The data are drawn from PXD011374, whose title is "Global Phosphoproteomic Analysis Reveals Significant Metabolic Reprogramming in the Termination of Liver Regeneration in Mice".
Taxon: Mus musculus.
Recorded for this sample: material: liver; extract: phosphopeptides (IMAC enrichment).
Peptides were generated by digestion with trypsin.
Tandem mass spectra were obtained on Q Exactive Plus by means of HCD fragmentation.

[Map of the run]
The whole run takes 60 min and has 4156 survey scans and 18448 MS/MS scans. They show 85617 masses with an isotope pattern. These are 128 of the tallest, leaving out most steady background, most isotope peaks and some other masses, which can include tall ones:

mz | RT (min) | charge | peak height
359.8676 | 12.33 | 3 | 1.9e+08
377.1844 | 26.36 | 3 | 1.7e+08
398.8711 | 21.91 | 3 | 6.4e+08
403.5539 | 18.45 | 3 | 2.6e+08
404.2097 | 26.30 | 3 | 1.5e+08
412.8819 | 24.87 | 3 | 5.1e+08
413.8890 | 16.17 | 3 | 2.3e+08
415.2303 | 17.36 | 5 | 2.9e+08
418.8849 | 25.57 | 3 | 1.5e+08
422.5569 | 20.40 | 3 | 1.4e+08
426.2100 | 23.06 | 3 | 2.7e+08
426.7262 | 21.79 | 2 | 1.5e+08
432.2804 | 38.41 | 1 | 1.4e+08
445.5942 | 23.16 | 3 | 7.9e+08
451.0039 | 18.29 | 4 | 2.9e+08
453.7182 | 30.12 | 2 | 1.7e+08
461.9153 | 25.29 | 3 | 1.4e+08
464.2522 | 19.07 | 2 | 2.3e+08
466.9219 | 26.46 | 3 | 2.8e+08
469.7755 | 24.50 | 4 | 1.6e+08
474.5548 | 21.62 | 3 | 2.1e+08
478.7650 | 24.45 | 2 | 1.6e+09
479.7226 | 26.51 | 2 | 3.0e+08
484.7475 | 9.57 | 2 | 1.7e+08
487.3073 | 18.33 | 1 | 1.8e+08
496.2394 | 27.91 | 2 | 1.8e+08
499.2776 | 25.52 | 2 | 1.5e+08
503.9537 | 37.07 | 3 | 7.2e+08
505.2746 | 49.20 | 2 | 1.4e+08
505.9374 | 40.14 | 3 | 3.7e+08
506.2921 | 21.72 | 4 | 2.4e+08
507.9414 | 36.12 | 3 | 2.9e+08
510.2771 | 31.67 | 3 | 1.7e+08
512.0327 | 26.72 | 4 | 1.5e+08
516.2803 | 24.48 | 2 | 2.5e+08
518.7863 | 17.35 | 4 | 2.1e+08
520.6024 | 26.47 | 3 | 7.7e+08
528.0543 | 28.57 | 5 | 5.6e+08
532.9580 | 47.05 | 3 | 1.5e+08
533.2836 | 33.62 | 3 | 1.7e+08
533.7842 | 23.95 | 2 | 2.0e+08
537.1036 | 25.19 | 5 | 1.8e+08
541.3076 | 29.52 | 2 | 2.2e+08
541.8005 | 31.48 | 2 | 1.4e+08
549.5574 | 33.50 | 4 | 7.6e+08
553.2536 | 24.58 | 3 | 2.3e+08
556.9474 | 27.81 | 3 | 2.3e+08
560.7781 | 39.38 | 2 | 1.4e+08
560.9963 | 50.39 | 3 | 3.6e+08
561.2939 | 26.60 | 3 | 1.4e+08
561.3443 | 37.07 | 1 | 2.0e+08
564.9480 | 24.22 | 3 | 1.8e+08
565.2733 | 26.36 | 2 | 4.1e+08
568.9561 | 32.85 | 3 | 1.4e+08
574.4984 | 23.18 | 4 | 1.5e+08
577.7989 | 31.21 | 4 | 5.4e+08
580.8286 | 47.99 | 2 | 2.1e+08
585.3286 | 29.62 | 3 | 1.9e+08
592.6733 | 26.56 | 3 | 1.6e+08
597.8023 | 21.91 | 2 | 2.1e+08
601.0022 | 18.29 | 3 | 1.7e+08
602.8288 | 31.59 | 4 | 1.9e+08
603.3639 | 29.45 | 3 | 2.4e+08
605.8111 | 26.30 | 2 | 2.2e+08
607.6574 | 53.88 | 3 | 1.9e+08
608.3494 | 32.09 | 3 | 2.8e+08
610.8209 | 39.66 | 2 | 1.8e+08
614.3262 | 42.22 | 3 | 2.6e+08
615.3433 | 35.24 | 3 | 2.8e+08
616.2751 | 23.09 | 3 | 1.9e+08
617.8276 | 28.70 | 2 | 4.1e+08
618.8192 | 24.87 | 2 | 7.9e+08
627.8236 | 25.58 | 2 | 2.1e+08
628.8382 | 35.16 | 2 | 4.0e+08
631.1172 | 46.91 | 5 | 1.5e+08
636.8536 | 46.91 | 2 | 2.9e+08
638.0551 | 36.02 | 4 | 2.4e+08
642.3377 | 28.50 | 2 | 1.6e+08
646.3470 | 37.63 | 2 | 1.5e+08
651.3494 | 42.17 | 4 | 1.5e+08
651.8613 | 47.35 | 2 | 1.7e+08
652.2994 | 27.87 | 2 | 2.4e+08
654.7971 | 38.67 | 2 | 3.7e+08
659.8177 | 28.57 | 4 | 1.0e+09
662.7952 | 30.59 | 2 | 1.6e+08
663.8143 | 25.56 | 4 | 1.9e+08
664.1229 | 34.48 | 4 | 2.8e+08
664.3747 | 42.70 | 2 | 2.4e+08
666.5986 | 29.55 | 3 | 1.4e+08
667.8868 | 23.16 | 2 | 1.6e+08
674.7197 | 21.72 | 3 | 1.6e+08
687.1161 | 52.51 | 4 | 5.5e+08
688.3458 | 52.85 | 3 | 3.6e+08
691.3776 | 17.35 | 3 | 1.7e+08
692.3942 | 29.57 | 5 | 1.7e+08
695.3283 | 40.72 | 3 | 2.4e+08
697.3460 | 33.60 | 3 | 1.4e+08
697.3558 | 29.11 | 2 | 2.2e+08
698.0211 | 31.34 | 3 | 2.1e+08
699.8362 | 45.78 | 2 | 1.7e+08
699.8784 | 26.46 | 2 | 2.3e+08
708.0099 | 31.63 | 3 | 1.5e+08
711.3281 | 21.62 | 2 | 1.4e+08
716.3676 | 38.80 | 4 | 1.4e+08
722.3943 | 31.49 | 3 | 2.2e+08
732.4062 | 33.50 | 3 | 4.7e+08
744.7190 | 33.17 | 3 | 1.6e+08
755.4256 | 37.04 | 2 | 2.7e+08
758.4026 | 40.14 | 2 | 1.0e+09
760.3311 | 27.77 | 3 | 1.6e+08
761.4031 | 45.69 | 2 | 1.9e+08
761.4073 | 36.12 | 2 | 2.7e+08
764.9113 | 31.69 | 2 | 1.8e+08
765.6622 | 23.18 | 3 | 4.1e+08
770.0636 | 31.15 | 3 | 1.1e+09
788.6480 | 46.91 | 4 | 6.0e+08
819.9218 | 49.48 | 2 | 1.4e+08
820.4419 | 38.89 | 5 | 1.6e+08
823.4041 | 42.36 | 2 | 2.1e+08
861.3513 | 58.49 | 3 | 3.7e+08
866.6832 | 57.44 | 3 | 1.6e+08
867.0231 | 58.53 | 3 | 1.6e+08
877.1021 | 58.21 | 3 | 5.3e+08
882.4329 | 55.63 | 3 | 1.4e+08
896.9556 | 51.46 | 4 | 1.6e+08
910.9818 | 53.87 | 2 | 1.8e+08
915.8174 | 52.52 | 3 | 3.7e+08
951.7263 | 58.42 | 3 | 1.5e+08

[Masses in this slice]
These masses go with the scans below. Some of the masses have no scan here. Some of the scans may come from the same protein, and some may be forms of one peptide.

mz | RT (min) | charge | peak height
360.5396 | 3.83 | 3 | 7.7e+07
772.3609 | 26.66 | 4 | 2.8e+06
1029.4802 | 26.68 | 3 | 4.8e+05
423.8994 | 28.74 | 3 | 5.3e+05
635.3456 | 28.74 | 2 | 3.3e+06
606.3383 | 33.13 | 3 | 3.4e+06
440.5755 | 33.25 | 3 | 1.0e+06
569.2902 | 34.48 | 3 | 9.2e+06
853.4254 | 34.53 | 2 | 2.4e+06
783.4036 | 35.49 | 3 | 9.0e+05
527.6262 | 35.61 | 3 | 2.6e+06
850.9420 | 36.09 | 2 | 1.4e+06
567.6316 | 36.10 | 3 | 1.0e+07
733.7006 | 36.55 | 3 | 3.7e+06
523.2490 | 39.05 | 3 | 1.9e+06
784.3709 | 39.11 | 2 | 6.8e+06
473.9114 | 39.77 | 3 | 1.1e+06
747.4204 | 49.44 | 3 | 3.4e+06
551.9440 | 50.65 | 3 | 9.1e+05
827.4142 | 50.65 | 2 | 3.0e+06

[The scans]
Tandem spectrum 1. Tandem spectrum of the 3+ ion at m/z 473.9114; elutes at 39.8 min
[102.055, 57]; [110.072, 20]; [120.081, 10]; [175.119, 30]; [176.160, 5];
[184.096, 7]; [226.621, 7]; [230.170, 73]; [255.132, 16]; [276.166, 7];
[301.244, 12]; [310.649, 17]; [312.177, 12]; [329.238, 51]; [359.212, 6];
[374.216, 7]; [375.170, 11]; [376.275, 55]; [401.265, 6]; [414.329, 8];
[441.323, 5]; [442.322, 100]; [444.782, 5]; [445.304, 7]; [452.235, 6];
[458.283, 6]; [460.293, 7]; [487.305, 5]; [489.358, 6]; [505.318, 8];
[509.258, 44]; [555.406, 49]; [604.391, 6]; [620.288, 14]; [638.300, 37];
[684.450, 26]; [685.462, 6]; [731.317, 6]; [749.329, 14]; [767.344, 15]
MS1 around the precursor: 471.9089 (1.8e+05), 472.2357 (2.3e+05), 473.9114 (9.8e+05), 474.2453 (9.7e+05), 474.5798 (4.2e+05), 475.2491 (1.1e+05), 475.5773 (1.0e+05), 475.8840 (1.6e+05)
Ions assigned: 175.119 -> y1 | 312.177 -> y2 | 329.238 -> b1 | 442.322 -> b2 | 555.406 -> b3 | 684.450 -> b4 | 452.235 -> y4-H3PO4 | 226.621 -> y4-H3PO4^2 | 509.258 -> y5-H3PO4 | 255.132 -> y5-H3PO4^2 | 638.300 -> y6-H3PO4 | 767.344 -> y7-H3PO4 | 301.244 -> a1 | 414.329 -> a2 | 102.055 -> immonium E | 110.072 -> immonium H | 230.170 -> intact tag
Best candidate: (tmt)-VLLEEGS(ph)AHR - very strong
From: Ubiquitin-like protein 4A (Ubl4a, P21126)

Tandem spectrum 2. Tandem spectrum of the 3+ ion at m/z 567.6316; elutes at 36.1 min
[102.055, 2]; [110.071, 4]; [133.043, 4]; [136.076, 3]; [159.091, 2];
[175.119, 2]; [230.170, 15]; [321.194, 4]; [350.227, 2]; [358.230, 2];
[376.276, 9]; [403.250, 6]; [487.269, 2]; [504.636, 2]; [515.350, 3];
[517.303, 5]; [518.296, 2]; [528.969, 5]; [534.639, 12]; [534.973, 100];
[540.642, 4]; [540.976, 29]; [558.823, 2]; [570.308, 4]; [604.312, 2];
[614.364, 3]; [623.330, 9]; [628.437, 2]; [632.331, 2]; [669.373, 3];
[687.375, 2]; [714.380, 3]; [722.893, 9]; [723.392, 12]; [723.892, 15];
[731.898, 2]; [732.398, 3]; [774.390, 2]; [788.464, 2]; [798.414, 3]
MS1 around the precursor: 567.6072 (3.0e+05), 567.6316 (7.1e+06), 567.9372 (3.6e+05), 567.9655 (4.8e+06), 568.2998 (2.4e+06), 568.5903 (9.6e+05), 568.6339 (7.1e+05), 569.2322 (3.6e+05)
Ions assigned: 376.276 -> y1 | 403.250 -> y4^2 | 517.303 -> y6^2 | 358.230 -> b1 | 487.269 -> b2 | 515.350 -> y2-NH3 | 628.437 -> y3-NH3 | 788.464 -> y4-NH3 | 558.823 -> y7-H3PO4^2 | 570.308 -> b3-H3PO4 | 669.373 -> b4-H3PO4 | 798.414 -> b5-H3PO4 | 534.973 -> precursor-H3PO4^3 | 102.055 -> immonium E | 133.043 -> immonium C(cam) | 230.170 -> intact tag
Best candidate: (tmt)-QET(ph)VEC(cam)LRK(tmt) - very strong
From: Calcium/calmodulin-dependent protein kinase type II subunit gamma (Camk2g, Q923T9)

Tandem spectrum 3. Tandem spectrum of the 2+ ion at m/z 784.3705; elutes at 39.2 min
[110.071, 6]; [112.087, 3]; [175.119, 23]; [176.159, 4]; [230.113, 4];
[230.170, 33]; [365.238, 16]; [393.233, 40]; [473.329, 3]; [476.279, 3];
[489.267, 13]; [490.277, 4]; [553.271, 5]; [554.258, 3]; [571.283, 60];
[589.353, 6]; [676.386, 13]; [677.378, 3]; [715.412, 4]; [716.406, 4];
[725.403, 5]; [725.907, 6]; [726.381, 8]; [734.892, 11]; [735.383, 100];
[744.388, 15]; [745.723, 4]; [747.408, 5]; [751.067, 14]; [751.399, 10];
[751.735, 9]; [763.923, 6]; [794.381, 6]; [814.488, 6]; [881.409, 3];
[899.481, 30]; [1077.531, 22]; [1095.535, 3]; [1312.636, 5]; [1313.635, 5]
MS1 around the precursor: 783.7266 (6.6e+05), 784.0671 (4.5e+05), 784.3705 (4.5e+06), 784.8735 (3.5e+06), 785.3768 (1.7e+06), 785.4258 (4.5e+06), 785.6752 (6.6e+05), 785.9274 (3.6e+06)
Ions assigned: 175.119 -> y1 | 571.283 -> y5 | 393.233 -> b1 | 589.353 -> b3 | 676.386 -> b4 | 553.271 -> y5-H2O | 554.258 -> y5-NH3 | 794.381 -> y8-H3PO4 | 881.409 -> y9-H3PO4 | 1077.531 -> y11-H3PO4 | 899.481 -> b7-H3PO4 | 365.238 -> a1 | 735.383 -> precursor-H3PO4^2 | 112.087 -> immonium R-NH3 | 230.170 -> intact tag
Best candidate: (tmt)-YPVSPGS(ph)PPSDR - very strong
From: RIKEN cDNA 2900026A02 gene (2900026A02Rik, A0A1B0GR85)

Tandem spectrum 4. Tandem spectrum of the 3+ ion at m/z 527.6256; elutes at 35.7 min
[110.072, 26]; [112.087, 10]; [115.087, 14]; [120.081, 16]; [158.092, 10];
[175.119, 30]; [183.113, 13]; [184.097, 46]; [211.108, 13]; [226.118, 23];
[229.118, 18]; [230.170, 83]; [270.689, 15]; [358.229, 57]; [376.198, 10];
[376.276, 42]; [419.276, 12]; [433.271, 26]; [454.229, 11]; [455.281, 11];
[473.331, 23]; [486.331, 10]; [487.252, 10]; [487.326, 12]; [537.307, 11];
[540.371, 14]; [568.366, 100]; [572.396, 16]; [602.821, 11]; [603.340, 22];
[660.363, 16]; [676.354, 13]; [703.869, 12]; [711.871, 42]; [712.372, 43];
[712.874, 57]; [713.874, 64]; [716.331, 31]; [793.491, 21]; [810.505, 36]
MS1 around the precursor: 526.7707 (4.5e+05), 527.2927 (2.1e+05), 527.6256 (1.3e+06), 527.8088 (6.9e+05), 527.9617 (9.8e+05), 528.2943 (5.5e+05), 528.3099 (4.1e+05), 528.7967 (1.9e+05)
Ions assigned: 175.119 -> y1 | 376.198 -> y3 | 716.331 -> y7 | 537.307 -> y8^2 | 602.821 -> y9^2 | 433.271 -> b3^2 | 603.340 -> b7^2 | 660.363 -> b8^2 | 703.869 -> b9^2 | 158.092 -> y1-NH3 | 112.087 -> immonium R-NH3 | 120.081 -> immonium F | 230.170 -> intact tag
Best candidate: (tmt)-FMK(tmt)PGGENSR - very strong
From: Sterol carrier protein 2 (Scp2, P32020)

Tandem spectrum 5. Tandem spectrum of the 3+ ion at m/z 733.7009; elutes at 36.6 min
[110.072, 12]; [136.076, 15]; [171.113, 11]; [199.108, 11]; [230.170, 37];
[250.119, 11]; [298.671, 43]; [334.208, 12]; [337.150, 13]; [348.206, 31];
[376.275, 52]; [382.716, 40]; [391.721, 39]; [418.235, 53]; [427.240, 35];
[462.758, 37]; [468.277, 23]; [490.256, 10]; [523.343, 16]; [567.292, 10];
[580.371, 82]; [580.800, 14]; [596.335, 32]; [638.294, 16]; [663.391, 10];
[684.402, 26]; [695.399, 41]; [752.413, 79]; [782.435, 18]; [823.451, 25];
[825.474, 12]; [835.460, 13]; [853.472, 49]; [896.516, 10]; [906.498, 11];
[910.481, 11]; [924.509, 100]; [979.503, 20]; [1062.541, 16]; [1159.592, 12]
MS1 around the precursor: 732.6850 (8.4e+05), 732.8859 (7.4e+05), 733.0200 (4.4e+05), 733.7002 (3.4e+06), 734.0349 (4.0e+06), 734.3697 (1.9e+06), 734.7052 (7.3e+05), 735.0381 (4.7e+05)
Ions assigned: 376.275 -> y1 | 523.343 -> y2 | 580.371 -> y3 | 752.413 -> y5 | 823.451 -> y6 | 910.481 -> y7 | 638.294 -> y10^2 | 468.277 -> b2 | 596.335 -> b3 | 298.671 -> b3^2 | 695.399 -> b4 | 348.206 -> b4^2 | 782.435 -> b5 | 391.721 -> b5^2 | 853.472 -> b6 | 427.240 -> b6^2 | 924.509 -> b7 | 462.758 -> b7^2 | 979.503 -> y8-H3PO4 | 490.256 -> y8-H3PO4^2 | 382.716 -> b5-H2O^2 | 835.460 -> b6-H2O | 418.235 -> b6-H2O^2 | 906.498 -> b7-H2O | 825.474 -> a6 | 896.516 -> a7 | 171.113 -> int(PT-CO) | 199.108 -> int(PT) | 110.072 -> immonium H | 230.170 -> intact tag
Best candidate: (tmt)-THQVSAAPTS(ph)SAGDGFK(tmt) - moderate; else (tmt)-THQVSAAPTSS(ph)AGDGFK(tmt) - very weak
Same sequence; the site is what is uncertain.
From: Sterol carrier protein 2 (Scp2, P32020)

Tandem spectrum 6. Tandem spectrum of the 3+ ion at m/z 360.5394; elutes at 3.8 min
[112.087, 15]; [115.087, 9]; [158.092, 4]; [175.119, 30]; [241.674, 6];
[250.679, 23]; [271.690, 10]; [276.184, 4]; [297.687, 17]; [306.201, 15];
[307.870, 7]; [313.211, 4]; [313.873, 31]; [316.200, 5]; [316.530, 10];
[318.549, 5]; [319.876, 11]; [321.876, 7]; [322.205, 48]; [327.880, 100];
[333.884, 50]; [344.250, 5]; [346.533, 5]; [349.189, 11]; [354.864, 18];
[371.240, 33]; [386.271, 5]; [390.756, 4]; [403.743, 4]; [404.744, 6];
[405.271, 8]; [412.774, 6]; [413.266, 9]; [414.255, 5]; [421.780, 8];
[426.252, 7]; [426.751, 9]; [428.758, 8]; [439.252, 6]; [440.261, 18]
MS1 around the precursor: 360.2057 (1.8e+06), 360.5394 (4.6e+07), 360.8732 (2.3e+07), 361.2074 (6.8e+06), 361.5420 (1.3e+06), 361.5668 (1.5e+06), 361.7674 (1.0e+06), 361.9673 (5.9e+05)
Ions assigned: none made
Best candidate: no reliable match

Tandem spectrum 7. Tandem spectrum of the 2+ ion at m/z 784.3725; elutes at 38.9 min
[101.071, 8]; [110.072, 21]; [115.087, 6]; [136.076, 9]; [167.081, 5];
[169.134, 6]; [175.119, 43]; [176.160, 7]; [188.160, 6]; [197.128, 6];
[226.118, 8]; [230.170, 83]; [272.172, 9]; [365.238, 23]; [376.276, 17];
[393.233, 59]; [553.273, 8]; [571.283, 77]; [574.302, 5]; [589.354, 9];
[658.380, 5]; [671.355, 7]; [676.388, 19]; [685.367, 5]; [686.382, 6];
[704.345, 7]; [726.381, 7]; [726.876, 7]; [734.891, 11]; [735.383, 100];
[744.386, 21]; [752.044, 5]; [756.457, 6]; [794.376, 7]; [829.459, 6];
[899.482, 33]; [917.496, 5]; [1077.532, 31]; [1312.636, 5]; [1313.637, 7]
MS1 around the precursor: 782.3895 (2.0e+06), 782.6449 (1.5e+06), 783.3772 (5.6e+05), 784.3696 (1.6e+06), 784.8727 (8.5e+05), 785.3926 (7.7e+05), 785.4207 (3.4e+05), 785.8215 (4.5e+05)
The same precursor as scan 3 and at about the same time. Shared peaks include that scan's b1, b3, b4, y1 and y5.
Ions assigned: 175.119 -> y1 | 571.283 -> y5 | 393.233 -> b1 | 589.354 -> b3 | 676.388 -> b4 | 553.273 -> y5-H2O | 794.376 -> y8-H3PO4 | 1077.532 -> y11-H3PO4 | 658.380 -> b4-H2O | 899.482 -> b7-H3PO4 | 365.238 -> a1 | 735.383 -> precursor-H3PO4^2 | 169.134 -> int(PV-CO) | 197.128 -> int(PV) | 136.076 -> immonium Y | 230.170 -> intact tag
Best candidate: (tmt)-YPVSPGS(ph)PPSDR - strong; else (tmt)-YPVSPGSPPS(ph)DR - very weak
Same sequence; the site is what is uncertain.
From: RIKEN cDNA 2900026A02 gene (2900026A02Rik, A0A1B0GR85)

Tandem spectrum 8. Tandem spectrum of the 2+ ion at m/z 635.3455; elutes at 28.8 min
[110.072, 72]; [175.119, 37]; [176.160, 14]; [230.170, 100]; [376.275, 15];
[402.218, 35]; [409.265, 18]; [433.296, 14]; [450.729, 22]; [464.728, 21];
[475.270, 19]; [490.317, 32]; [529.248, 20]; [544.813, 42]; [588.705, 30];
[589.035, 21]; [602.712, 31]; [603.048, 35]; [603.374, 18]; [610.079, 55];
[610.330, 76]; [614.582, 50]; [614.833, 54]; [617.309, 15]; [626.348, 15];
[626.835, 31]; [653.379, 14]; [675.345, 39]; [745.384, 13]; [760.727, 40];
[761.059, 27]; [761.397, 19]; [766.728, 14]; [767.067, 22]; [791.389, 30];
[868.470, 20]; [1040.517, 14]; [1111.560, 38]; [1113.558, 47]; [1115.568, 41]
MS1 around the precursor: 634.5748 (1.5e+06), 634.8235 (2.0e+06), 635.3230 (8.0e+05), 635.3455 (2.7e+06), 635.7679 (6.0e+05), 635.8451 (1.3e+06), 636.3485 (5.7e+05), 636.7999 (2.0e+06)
Ions assigned: 376.275 -> y1 | 433.296 -> y2 | 490.317 -> y3 | 653.379 -> y4 | 868.470 -> y6 | 402.218 -> b2 | 617.309 -> b4 | 626.835 -> precursor-NH3^2 | 230.170 -> intact tag
Best candidate: (tmt)-GDNTYGGK(tmt) - very strong
From: Sterol carrier protein 2 (Scp2, P32020)

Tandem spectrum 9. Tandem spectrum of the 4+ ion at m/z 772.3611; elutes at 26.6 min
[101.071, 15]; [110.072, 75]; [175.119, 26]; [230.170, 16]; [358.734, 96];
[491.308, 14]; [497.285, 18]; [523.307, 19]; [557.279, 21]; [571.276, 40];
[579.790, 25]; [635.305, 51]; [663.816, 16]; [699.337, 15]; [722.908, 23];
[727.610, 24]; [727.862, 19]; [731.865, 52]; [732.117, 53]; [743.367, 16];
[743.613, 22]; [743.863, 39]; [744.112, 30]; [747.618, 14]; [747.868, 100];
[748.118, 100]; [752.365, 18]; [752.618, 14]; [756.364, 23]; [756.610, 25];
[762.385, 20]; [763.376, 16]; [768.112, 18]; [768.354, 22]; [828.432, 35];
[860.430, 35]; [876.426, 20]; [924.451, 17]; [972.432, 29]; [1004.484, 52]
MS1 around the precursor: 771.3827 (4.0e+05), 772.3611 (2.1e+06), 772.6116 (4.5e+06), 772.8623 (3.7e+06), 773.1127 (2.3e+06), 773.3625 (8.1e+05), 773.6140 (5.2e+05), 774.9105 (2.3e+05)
Ions assigned: 175.119 -> y1 | 358.734 -> y4^2 | 762.385 -> b5 | 876.426 -> b6 | 1004.484 -> b7 | 571.276 -> b8^2 | 635.305 -> b9^2 | 663.816 -> b10^2 | 699.337 -> b11^2 | 972.432 -> b16^2 | 523.307 -> y7-H3PO4^2 | 860.430 -> y14-H3PO4^2 | 747.868 -> precursor-H3PO4^4 | 756.364 -> precursor-CH4SO^4 | 768.112 -> precursor-NH3^4 | 101.071 -> immonium Q | 110.072 -> immonium H | 230.170 -> intact tag | 748.118 -> precursor-H3PO4^4 M+1 | 756.610 -> precursor-CH4SO^4 M+1
Best candidate: (tmt)-STQSENQHQGAQDTSDLM(ox)S(ph)PSK(tmt)R - strong
From: Integrator complex subunit 10 (Ints10, Q8K2A7)

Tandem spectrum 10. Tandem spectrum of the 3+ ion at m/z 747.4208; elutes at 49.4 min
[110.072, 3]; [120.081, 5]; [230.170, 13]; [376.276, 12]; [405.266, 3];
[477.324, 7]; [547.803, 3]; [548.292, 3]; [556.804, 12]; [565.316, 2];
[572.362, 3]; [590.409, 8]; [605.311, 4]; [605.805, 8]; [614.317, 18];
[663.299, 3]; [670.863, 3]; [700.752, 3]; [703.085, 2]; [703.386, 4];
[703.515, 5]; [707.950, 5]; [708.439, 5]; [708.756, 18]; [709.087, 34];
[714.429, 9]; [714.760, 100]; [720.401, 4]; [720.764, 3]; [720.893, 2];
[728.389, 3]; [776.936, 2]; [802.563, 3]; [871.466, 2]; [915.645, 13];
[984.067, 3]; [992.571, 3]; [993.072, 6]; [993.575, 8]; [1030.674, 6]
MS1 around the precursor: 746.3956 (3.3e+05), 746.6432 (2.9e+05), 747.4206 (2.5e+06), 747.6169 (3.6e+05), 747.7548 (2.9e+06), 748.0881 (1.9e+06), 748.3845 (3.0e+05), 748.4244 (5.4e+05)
Ions assigned: 376.276 -> y1 | 477.324 -> y2 | 590.409 -> y3 | 802.563 -> y5 | 915.645 -> y6 | 1030.674 -> y7 | 707.950 -> y10^2 | 663.299 -> b9^2 | 728.389 -> b5-H3PO4 | 556.804 -> b8-H3PO4^2 | 614.317 -> b9-H3PO4^2 | 670.863 -> b10-H3PO4^2 | 720.401 -> b11-H3PO4^2 | 776.936 -> b12-H3PO4^2 | 714.760 -> precursor-H3PO4^3 | 230.170 -> intact tag
Best candidate: (tmt)-S(ph)ASRDRLDDIVILTK(tmt) - moderate; else (tmt)-SAS(ph)RDRLDDIVILTK(tmt) - very weak
Same sequence; the site is what is uncertain.
From: LysM and putative peptidoglycan-binding domain-containing protein 3 (Lysmd3, Q99LE3)

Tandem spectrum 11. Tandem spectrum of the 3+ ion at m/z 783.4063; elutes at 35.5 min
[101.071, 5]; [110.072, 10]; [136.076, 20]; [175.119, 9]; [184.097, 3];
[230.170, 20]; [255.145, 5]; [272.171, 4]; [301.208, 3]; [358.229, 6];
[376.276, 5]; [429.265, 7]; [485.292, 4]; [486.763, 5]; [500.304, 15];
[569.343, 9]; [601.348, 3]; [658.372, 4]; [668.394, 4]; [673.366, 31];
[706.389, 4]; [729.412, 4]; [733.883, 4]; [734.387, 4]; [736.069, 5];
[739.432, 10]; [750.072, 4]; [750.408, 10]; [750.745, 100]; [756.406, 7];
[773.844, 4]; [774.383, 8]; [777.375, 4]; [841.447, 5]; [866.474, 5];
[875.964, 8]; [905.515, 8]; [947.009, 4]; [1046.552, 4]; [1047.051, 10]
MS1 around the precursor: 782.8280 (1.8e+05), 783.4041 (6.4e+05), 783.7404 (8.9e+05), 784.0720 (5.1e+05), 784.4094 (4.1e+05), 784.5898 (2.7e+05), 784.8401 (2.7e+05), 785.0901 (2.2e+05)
Ions assigned: 175.119 -> y1 | 272.171 -> y2 | 569.343 -> y5 | 866.474 -> y8 | 673.366 -> y12^2 | 358.229 -> b1 | 429.265 -> b2 | 500.304 -> b3 | 668.394 -> b5 | 739.432 -> b6 | 255.145 -> y2-NH3 | 756.406 -> y14-H3PO4^2 | 875.964 -> y17-H3PO4^2 | 947.009 -> y19-H3PO4^2 | 841.447 -> b15-H3PO4^2 | 750.745 -> precursor-H3PO4^3 | 101.071 -> immonium Q | 230.170 -> intact tag
Best candidate: (tmt)-QAAPAAPS(ph)PPERPAEPVTPR - very strong
From: Centromere protein U (Cenpu, Q8C4M7)

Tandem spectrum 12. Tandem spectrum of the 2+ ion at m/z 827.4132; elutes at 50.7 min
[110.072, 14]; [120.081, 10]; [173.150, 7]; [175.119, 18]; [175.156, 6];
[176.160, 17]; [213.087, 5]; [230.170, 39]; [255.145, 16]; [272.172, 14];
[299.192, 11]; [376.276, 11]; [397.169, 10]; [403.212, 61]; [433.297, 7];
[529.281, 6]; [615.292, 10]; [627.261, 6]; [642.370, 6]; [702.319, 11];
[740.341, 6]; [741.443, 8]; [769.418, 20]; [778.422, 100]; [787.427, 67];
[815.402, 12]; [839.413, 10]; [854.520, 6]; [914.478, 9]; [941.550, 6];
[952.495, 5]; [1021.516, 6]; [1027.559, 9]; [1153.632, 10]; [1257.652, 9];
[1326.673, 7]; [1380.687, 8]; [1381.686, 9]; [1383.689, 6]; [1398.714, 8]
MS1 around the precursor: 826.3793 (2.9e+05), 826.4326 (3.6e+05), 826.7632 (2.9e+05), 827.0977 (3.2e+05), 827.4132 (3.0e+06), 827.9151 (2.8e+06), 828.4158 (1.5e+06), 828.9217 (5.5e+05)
Ions assigned: 175.119 -> y1 | 272.172 -> y2 | 403.212 -> y3 | 615.292 -> y5 | 702.319 -> y6 | 815.402 -> y7 | 914.478 -> y8 | 1027.559 -> y9 | 1257.652 -> y11 | 397.169 -> b1 | 627.261 -> b3 | 740.341 -> b4 | 839.413 -> b5 | 952.495 -> b6 | 255.145 -> y2-NH3 | 529.281 -> b3-H3PO4 | 642.370 -> b4-H3PO4 | 854.520 -> b6-H3PO4 | 941.550 -> b7-H3PO4 | 1021.516 -> b7-H2O | 1153.632 -> b9-H3PO4 | 778.422 -> precursor-H3PO4^2 | 213.087 -> int(PD) | 230.170 -> intact tag
Best candidate: (tmt)-S(ph)TELVLSPDMPR - very strong
From: RB1-inducible coiled-coil protein 1 (Rb1cc1, Q9ESK9)

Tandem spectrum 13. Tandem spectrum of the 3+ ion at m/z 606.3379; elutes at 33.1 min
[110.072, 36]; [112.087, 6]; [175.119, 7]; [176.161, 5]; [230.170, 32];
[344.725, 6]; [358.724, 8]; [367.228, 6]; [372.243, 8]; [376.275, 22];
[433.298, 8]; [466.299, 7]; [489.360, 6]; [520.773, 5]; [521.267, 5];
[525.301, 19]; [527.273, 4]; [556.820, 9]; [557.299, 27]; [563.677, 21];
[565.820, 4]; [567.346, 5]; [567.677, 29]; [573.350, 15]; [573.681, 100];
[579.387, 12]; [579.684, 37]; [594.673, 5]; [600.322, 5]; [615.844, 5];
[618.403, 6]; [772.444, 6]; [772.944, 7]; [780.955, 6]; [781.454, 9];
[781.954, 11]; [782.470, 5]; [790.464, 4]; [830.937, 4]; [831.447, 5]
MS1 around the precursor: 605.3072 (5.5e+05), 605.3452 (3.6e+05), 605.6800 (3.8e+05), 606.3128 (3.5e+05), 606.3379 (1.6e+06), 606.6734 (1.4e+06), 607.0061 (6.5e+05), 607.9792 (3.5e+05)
Ions assigned: 376.275 -> y1 | 489.360 -> y2 | 618.403 -> y3 | 372.243 -> b3-H3PO4^2 | 527.273 -> b5-NH3^2 | 615.844 -> b7-H3PO4^2 | 573.681 -> precursor-H3PO4^3 | 230.170 -> intact tag
Best candidate: (tmt)-K(tmt)SS(ph)TQEEIK(tmt) - weak; else (tmt)-K(tmt)S(ph)STQEEIK(tmt) - very weak
Same sequence; the site is what is uncertain.
From: Cofilin-2 (Cfl2, P45591)

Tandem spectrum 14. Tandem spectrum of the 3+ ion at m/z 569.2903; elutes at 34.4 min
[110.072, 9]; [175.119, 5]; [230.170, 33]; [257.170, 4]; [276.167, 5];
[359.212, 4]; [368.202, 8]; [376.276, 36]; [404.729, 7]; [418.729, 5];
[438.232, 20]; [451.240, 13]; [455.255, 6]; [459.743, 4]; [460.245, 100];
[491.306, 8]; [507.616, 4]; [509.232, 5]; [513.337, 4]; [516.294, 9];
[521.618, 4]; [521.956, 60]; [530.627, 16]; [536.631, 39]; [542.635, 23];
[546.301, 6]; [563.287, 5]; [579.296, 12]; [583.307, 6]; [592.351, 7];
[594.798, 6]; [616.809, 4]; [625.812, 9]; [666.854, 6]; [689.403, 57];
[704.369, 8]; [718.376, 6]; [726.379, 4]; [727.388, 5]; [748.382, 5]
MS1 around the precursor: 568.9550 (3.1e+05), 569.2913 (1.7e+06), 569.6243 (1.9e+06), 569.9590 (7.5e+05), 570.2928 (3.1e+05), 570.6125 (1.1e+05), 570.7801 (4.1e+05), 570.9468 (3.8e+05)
Ions assigned: 376.276 -> y1 | 491.306 -> y2 | 592.351 -> y3 | 689.403 -> y4 | 579.296 -> b3 | 368.202 -> b4^2 | 418.729 -> b5^2 | 509.232 -> b6^2 | 718.376 -> b4-NH3 | 460.245 -> b6-H3PO4^2 | 616.809 -> b9-H3PO4^2 | 536.631 -> precursor-H3PO4^3 | 563.287 -> precursor-H2O^3 | 230.170 -> intact tag
Best candidate: (tmt)-FSDRTT(ph)PTDK(tmt) - strong
From: Sterol carrier protein 2 (Scp2, P32020)

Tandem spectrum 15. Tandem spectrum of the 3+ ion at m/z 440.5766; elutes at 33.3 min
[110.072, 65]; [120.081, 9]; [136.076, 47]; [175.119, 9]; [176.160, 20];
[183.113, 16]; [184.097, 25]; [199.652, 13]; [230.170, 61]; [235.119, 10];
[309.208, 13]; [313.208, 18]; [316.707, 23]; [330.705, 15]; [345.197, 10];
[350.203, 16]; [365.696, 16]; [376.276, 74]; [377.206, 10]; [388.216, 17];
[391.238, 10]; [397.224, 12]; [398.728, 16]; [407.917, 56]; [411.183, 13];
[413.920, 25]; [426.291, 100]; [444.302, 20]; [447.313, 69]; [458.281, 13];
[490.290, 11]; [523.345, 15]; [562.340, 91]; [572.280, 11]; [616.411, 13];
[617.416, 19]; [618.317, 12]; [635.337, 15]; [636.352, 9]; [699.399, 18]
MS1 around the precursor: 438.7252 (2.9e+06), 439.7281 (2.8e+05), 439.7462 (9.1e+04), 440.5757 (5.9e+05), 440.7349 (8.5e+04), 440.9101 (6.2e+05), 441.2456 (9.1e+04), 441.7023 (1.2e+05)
Ions assigned: 376.276 -> y1 | 447.313 -> y2 | 562.340 -> y3 | 699.399 -> y4 | 350.203 -> y4^2 | 398.728 -> y5^2 | 411.183 -> b1 | 426.291 -> b2-H3PO4 | 523.345 -> b3-H3PO4 | 330.705 -> b4-H3PO4^2 | 388.216 -> b5-H3PO4^2 | 407.917 -> precursor-H3PO4^3 | 235.119 -> int(PH) | 110.072 -> immonium H | 230.170 -> intact tag
Best candidate: (tmt)-T(ph)LPHDAK(tmt) - very strong
From: RIKEN cDNA 2900026A02 gene (2900026A02Rik, A0A1B0GR85)

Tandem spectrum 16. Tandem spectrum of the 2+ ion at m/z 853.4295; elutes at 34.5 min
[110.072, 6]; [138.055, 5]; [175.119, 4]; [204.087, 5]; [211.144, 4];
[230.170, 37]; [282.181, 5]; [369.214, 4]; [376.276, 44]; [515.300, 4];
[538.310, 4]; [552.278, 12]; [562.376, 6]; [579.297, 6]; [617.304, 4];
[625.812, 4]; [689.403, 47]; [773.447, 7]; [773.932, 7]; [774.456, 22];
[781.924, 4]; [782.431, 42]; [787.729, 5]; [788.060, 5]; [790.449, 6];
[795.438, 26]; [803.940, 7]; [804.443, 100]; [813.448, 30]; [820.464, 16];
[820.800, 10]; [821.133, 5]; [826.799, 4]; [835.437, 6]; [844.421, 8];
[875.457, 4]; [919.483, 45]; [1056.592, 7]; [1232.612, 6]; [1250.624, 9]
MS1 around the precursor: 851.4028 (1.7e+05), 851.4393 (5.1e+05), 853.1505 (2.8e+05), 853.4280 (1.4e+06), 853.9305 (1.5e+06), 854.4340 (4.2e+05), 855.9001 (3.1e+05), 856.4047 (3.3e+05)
Same neutral mass as scan 14, at another charge and at about the same time. A modification may sit on another residue here, which would move the fragments between the two sites. Shared peaks include scan 14's b3, y1 and y4.
Ions assigned: 376.276 -> y1 | 689.403 -> y4 | 790.449 -> y5 | 579.297 -> b3 | 515.300 -> y7-H3PO4^2 | 919.483 -> b6-H3PO4 | 1232.612 -> b9-H3PO4 | 804.443 -> precursor-H3PO4^2 | 844.421 -> precursor-H2O^2 | 230.170 -> intact tag
Best candidate: (tmt)-FSDRT(ph)TPTDK(tmt) - moderate; else (tmt)-FSDRTT(ph)PTDK(tmt) - very weak
Same sequence; the site is what is uncertain.
From: Sterol carrier protein 2 (Scp2, P32020)

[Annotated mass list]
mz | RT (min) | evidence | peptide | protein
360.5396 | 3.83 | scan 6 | unassigned | -
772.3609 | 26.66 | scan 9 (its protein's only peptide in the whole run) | (tmt)-STQSENQHQGAQDTSDLM(ox)S(ph)PSK(tmt)R | Ints10 (rests on one peptide)
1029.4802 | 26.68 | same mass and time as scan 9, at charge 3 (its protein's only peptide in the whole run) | (tmt)-STQSENQHQGAQDTSDLM(ox)S(ph)PSK(tmt)R | Ints10 (rests on one peptide)
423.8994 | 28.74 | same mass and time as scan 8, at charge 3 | (tmt)-GDNTYGGK(tmt) | Scp2
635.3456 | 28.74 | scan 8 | (tmt)-GDNTYGGK(tmt) | Scp2
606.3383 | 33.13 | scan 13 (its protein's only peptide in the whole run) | (tmt)-K(tmt)SS(ph)TQEEIK(tmt) (site uncertain) | Cfl2 (rests on one peptide)
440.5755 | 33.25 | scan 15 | (tmt)-T(ph)LPHDAK(tmt) | RIKEN cDNA 2900026A02 gene (A0A1B0GR85)
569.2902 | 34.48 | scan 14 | (tmt)-FSDRTT(ph)PTDK(tmt) | Scp2
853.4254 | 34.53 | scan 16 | (tmt)-FSDRT(ph)TPTDK(tmt) (site uncertain) | Scp2
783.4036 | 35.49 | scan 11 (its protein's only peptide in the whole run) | (tmt)-QAAPAAPS(ph)PPERPAEPVTPR | Cenpu (rests on one peptide)
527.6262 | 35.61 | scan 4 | (tmt)-FMK(tmt)PGGENSR | Scp2
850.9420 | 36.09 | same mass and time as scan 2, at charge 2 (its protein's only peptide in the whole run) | (tmt)-QET(ph)VEC(cam)LRK(tmt) | Camk2g (rests on one peptide)
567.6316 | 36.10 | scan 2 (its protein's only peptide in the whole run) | (tmt)-QET(ph)VEC(cam)LRK(tmt) | Camk2g (rests on one peptide)
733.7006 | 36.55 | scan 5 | (tmt)-THQVSAAPTS(ph)SAGDGFK(tmt) (site uncertain) | Scp2
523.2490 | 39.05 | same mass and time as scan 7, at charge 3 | (tmt)-YPVSPGS(ph)PPSDR (site uncertain) | RIKEN cDNA 2900026A02 gene (A0A1B0GR85)
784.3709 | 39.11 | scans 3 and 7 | (tmt)-YPVSPGS(ph)PPSDR | RIKEN cDNA 2900026A02 gene (A0A1B0GR85)
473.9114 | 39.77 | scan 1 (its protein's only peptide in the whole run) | (tmt)-VLLEEGS(ph)AHR | Ubl4a (rests on one peptide)
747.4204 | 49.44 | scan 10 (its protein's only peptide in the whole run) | (tmt)-S(ph)ASRDRLDDIVILTK(tmt) (site uncertain) | Lysmd3 (rests on one peptide)
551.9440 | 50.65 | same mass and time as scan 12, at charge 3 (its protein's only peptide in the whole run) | (tmt)-S(ph)TELVLSPDMPR | Rb1cc1 (rests on one peptide)
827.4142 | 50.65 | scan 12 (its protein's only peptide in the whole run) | (tmt)-S(ph)TELVLSPDMPR | Rb1cc1 (rests on one peptide)

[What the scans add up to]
- Scans 3, 7 and 15: 2 peptides of RIKEN cDNA 2900026A02 gene (2900026A02Rik, A0A1B0GR85). These scans cover residues 923-929 and 1325-1336 of its 1767 residues.
- Scans 4, 5, 8, 14 and 16: 4 peptides of Sterol carrier protein 2 (Scp2, P32020). These scans cover residues 24-33, 133-142, 334-341 and 416-432 of its 547 residues.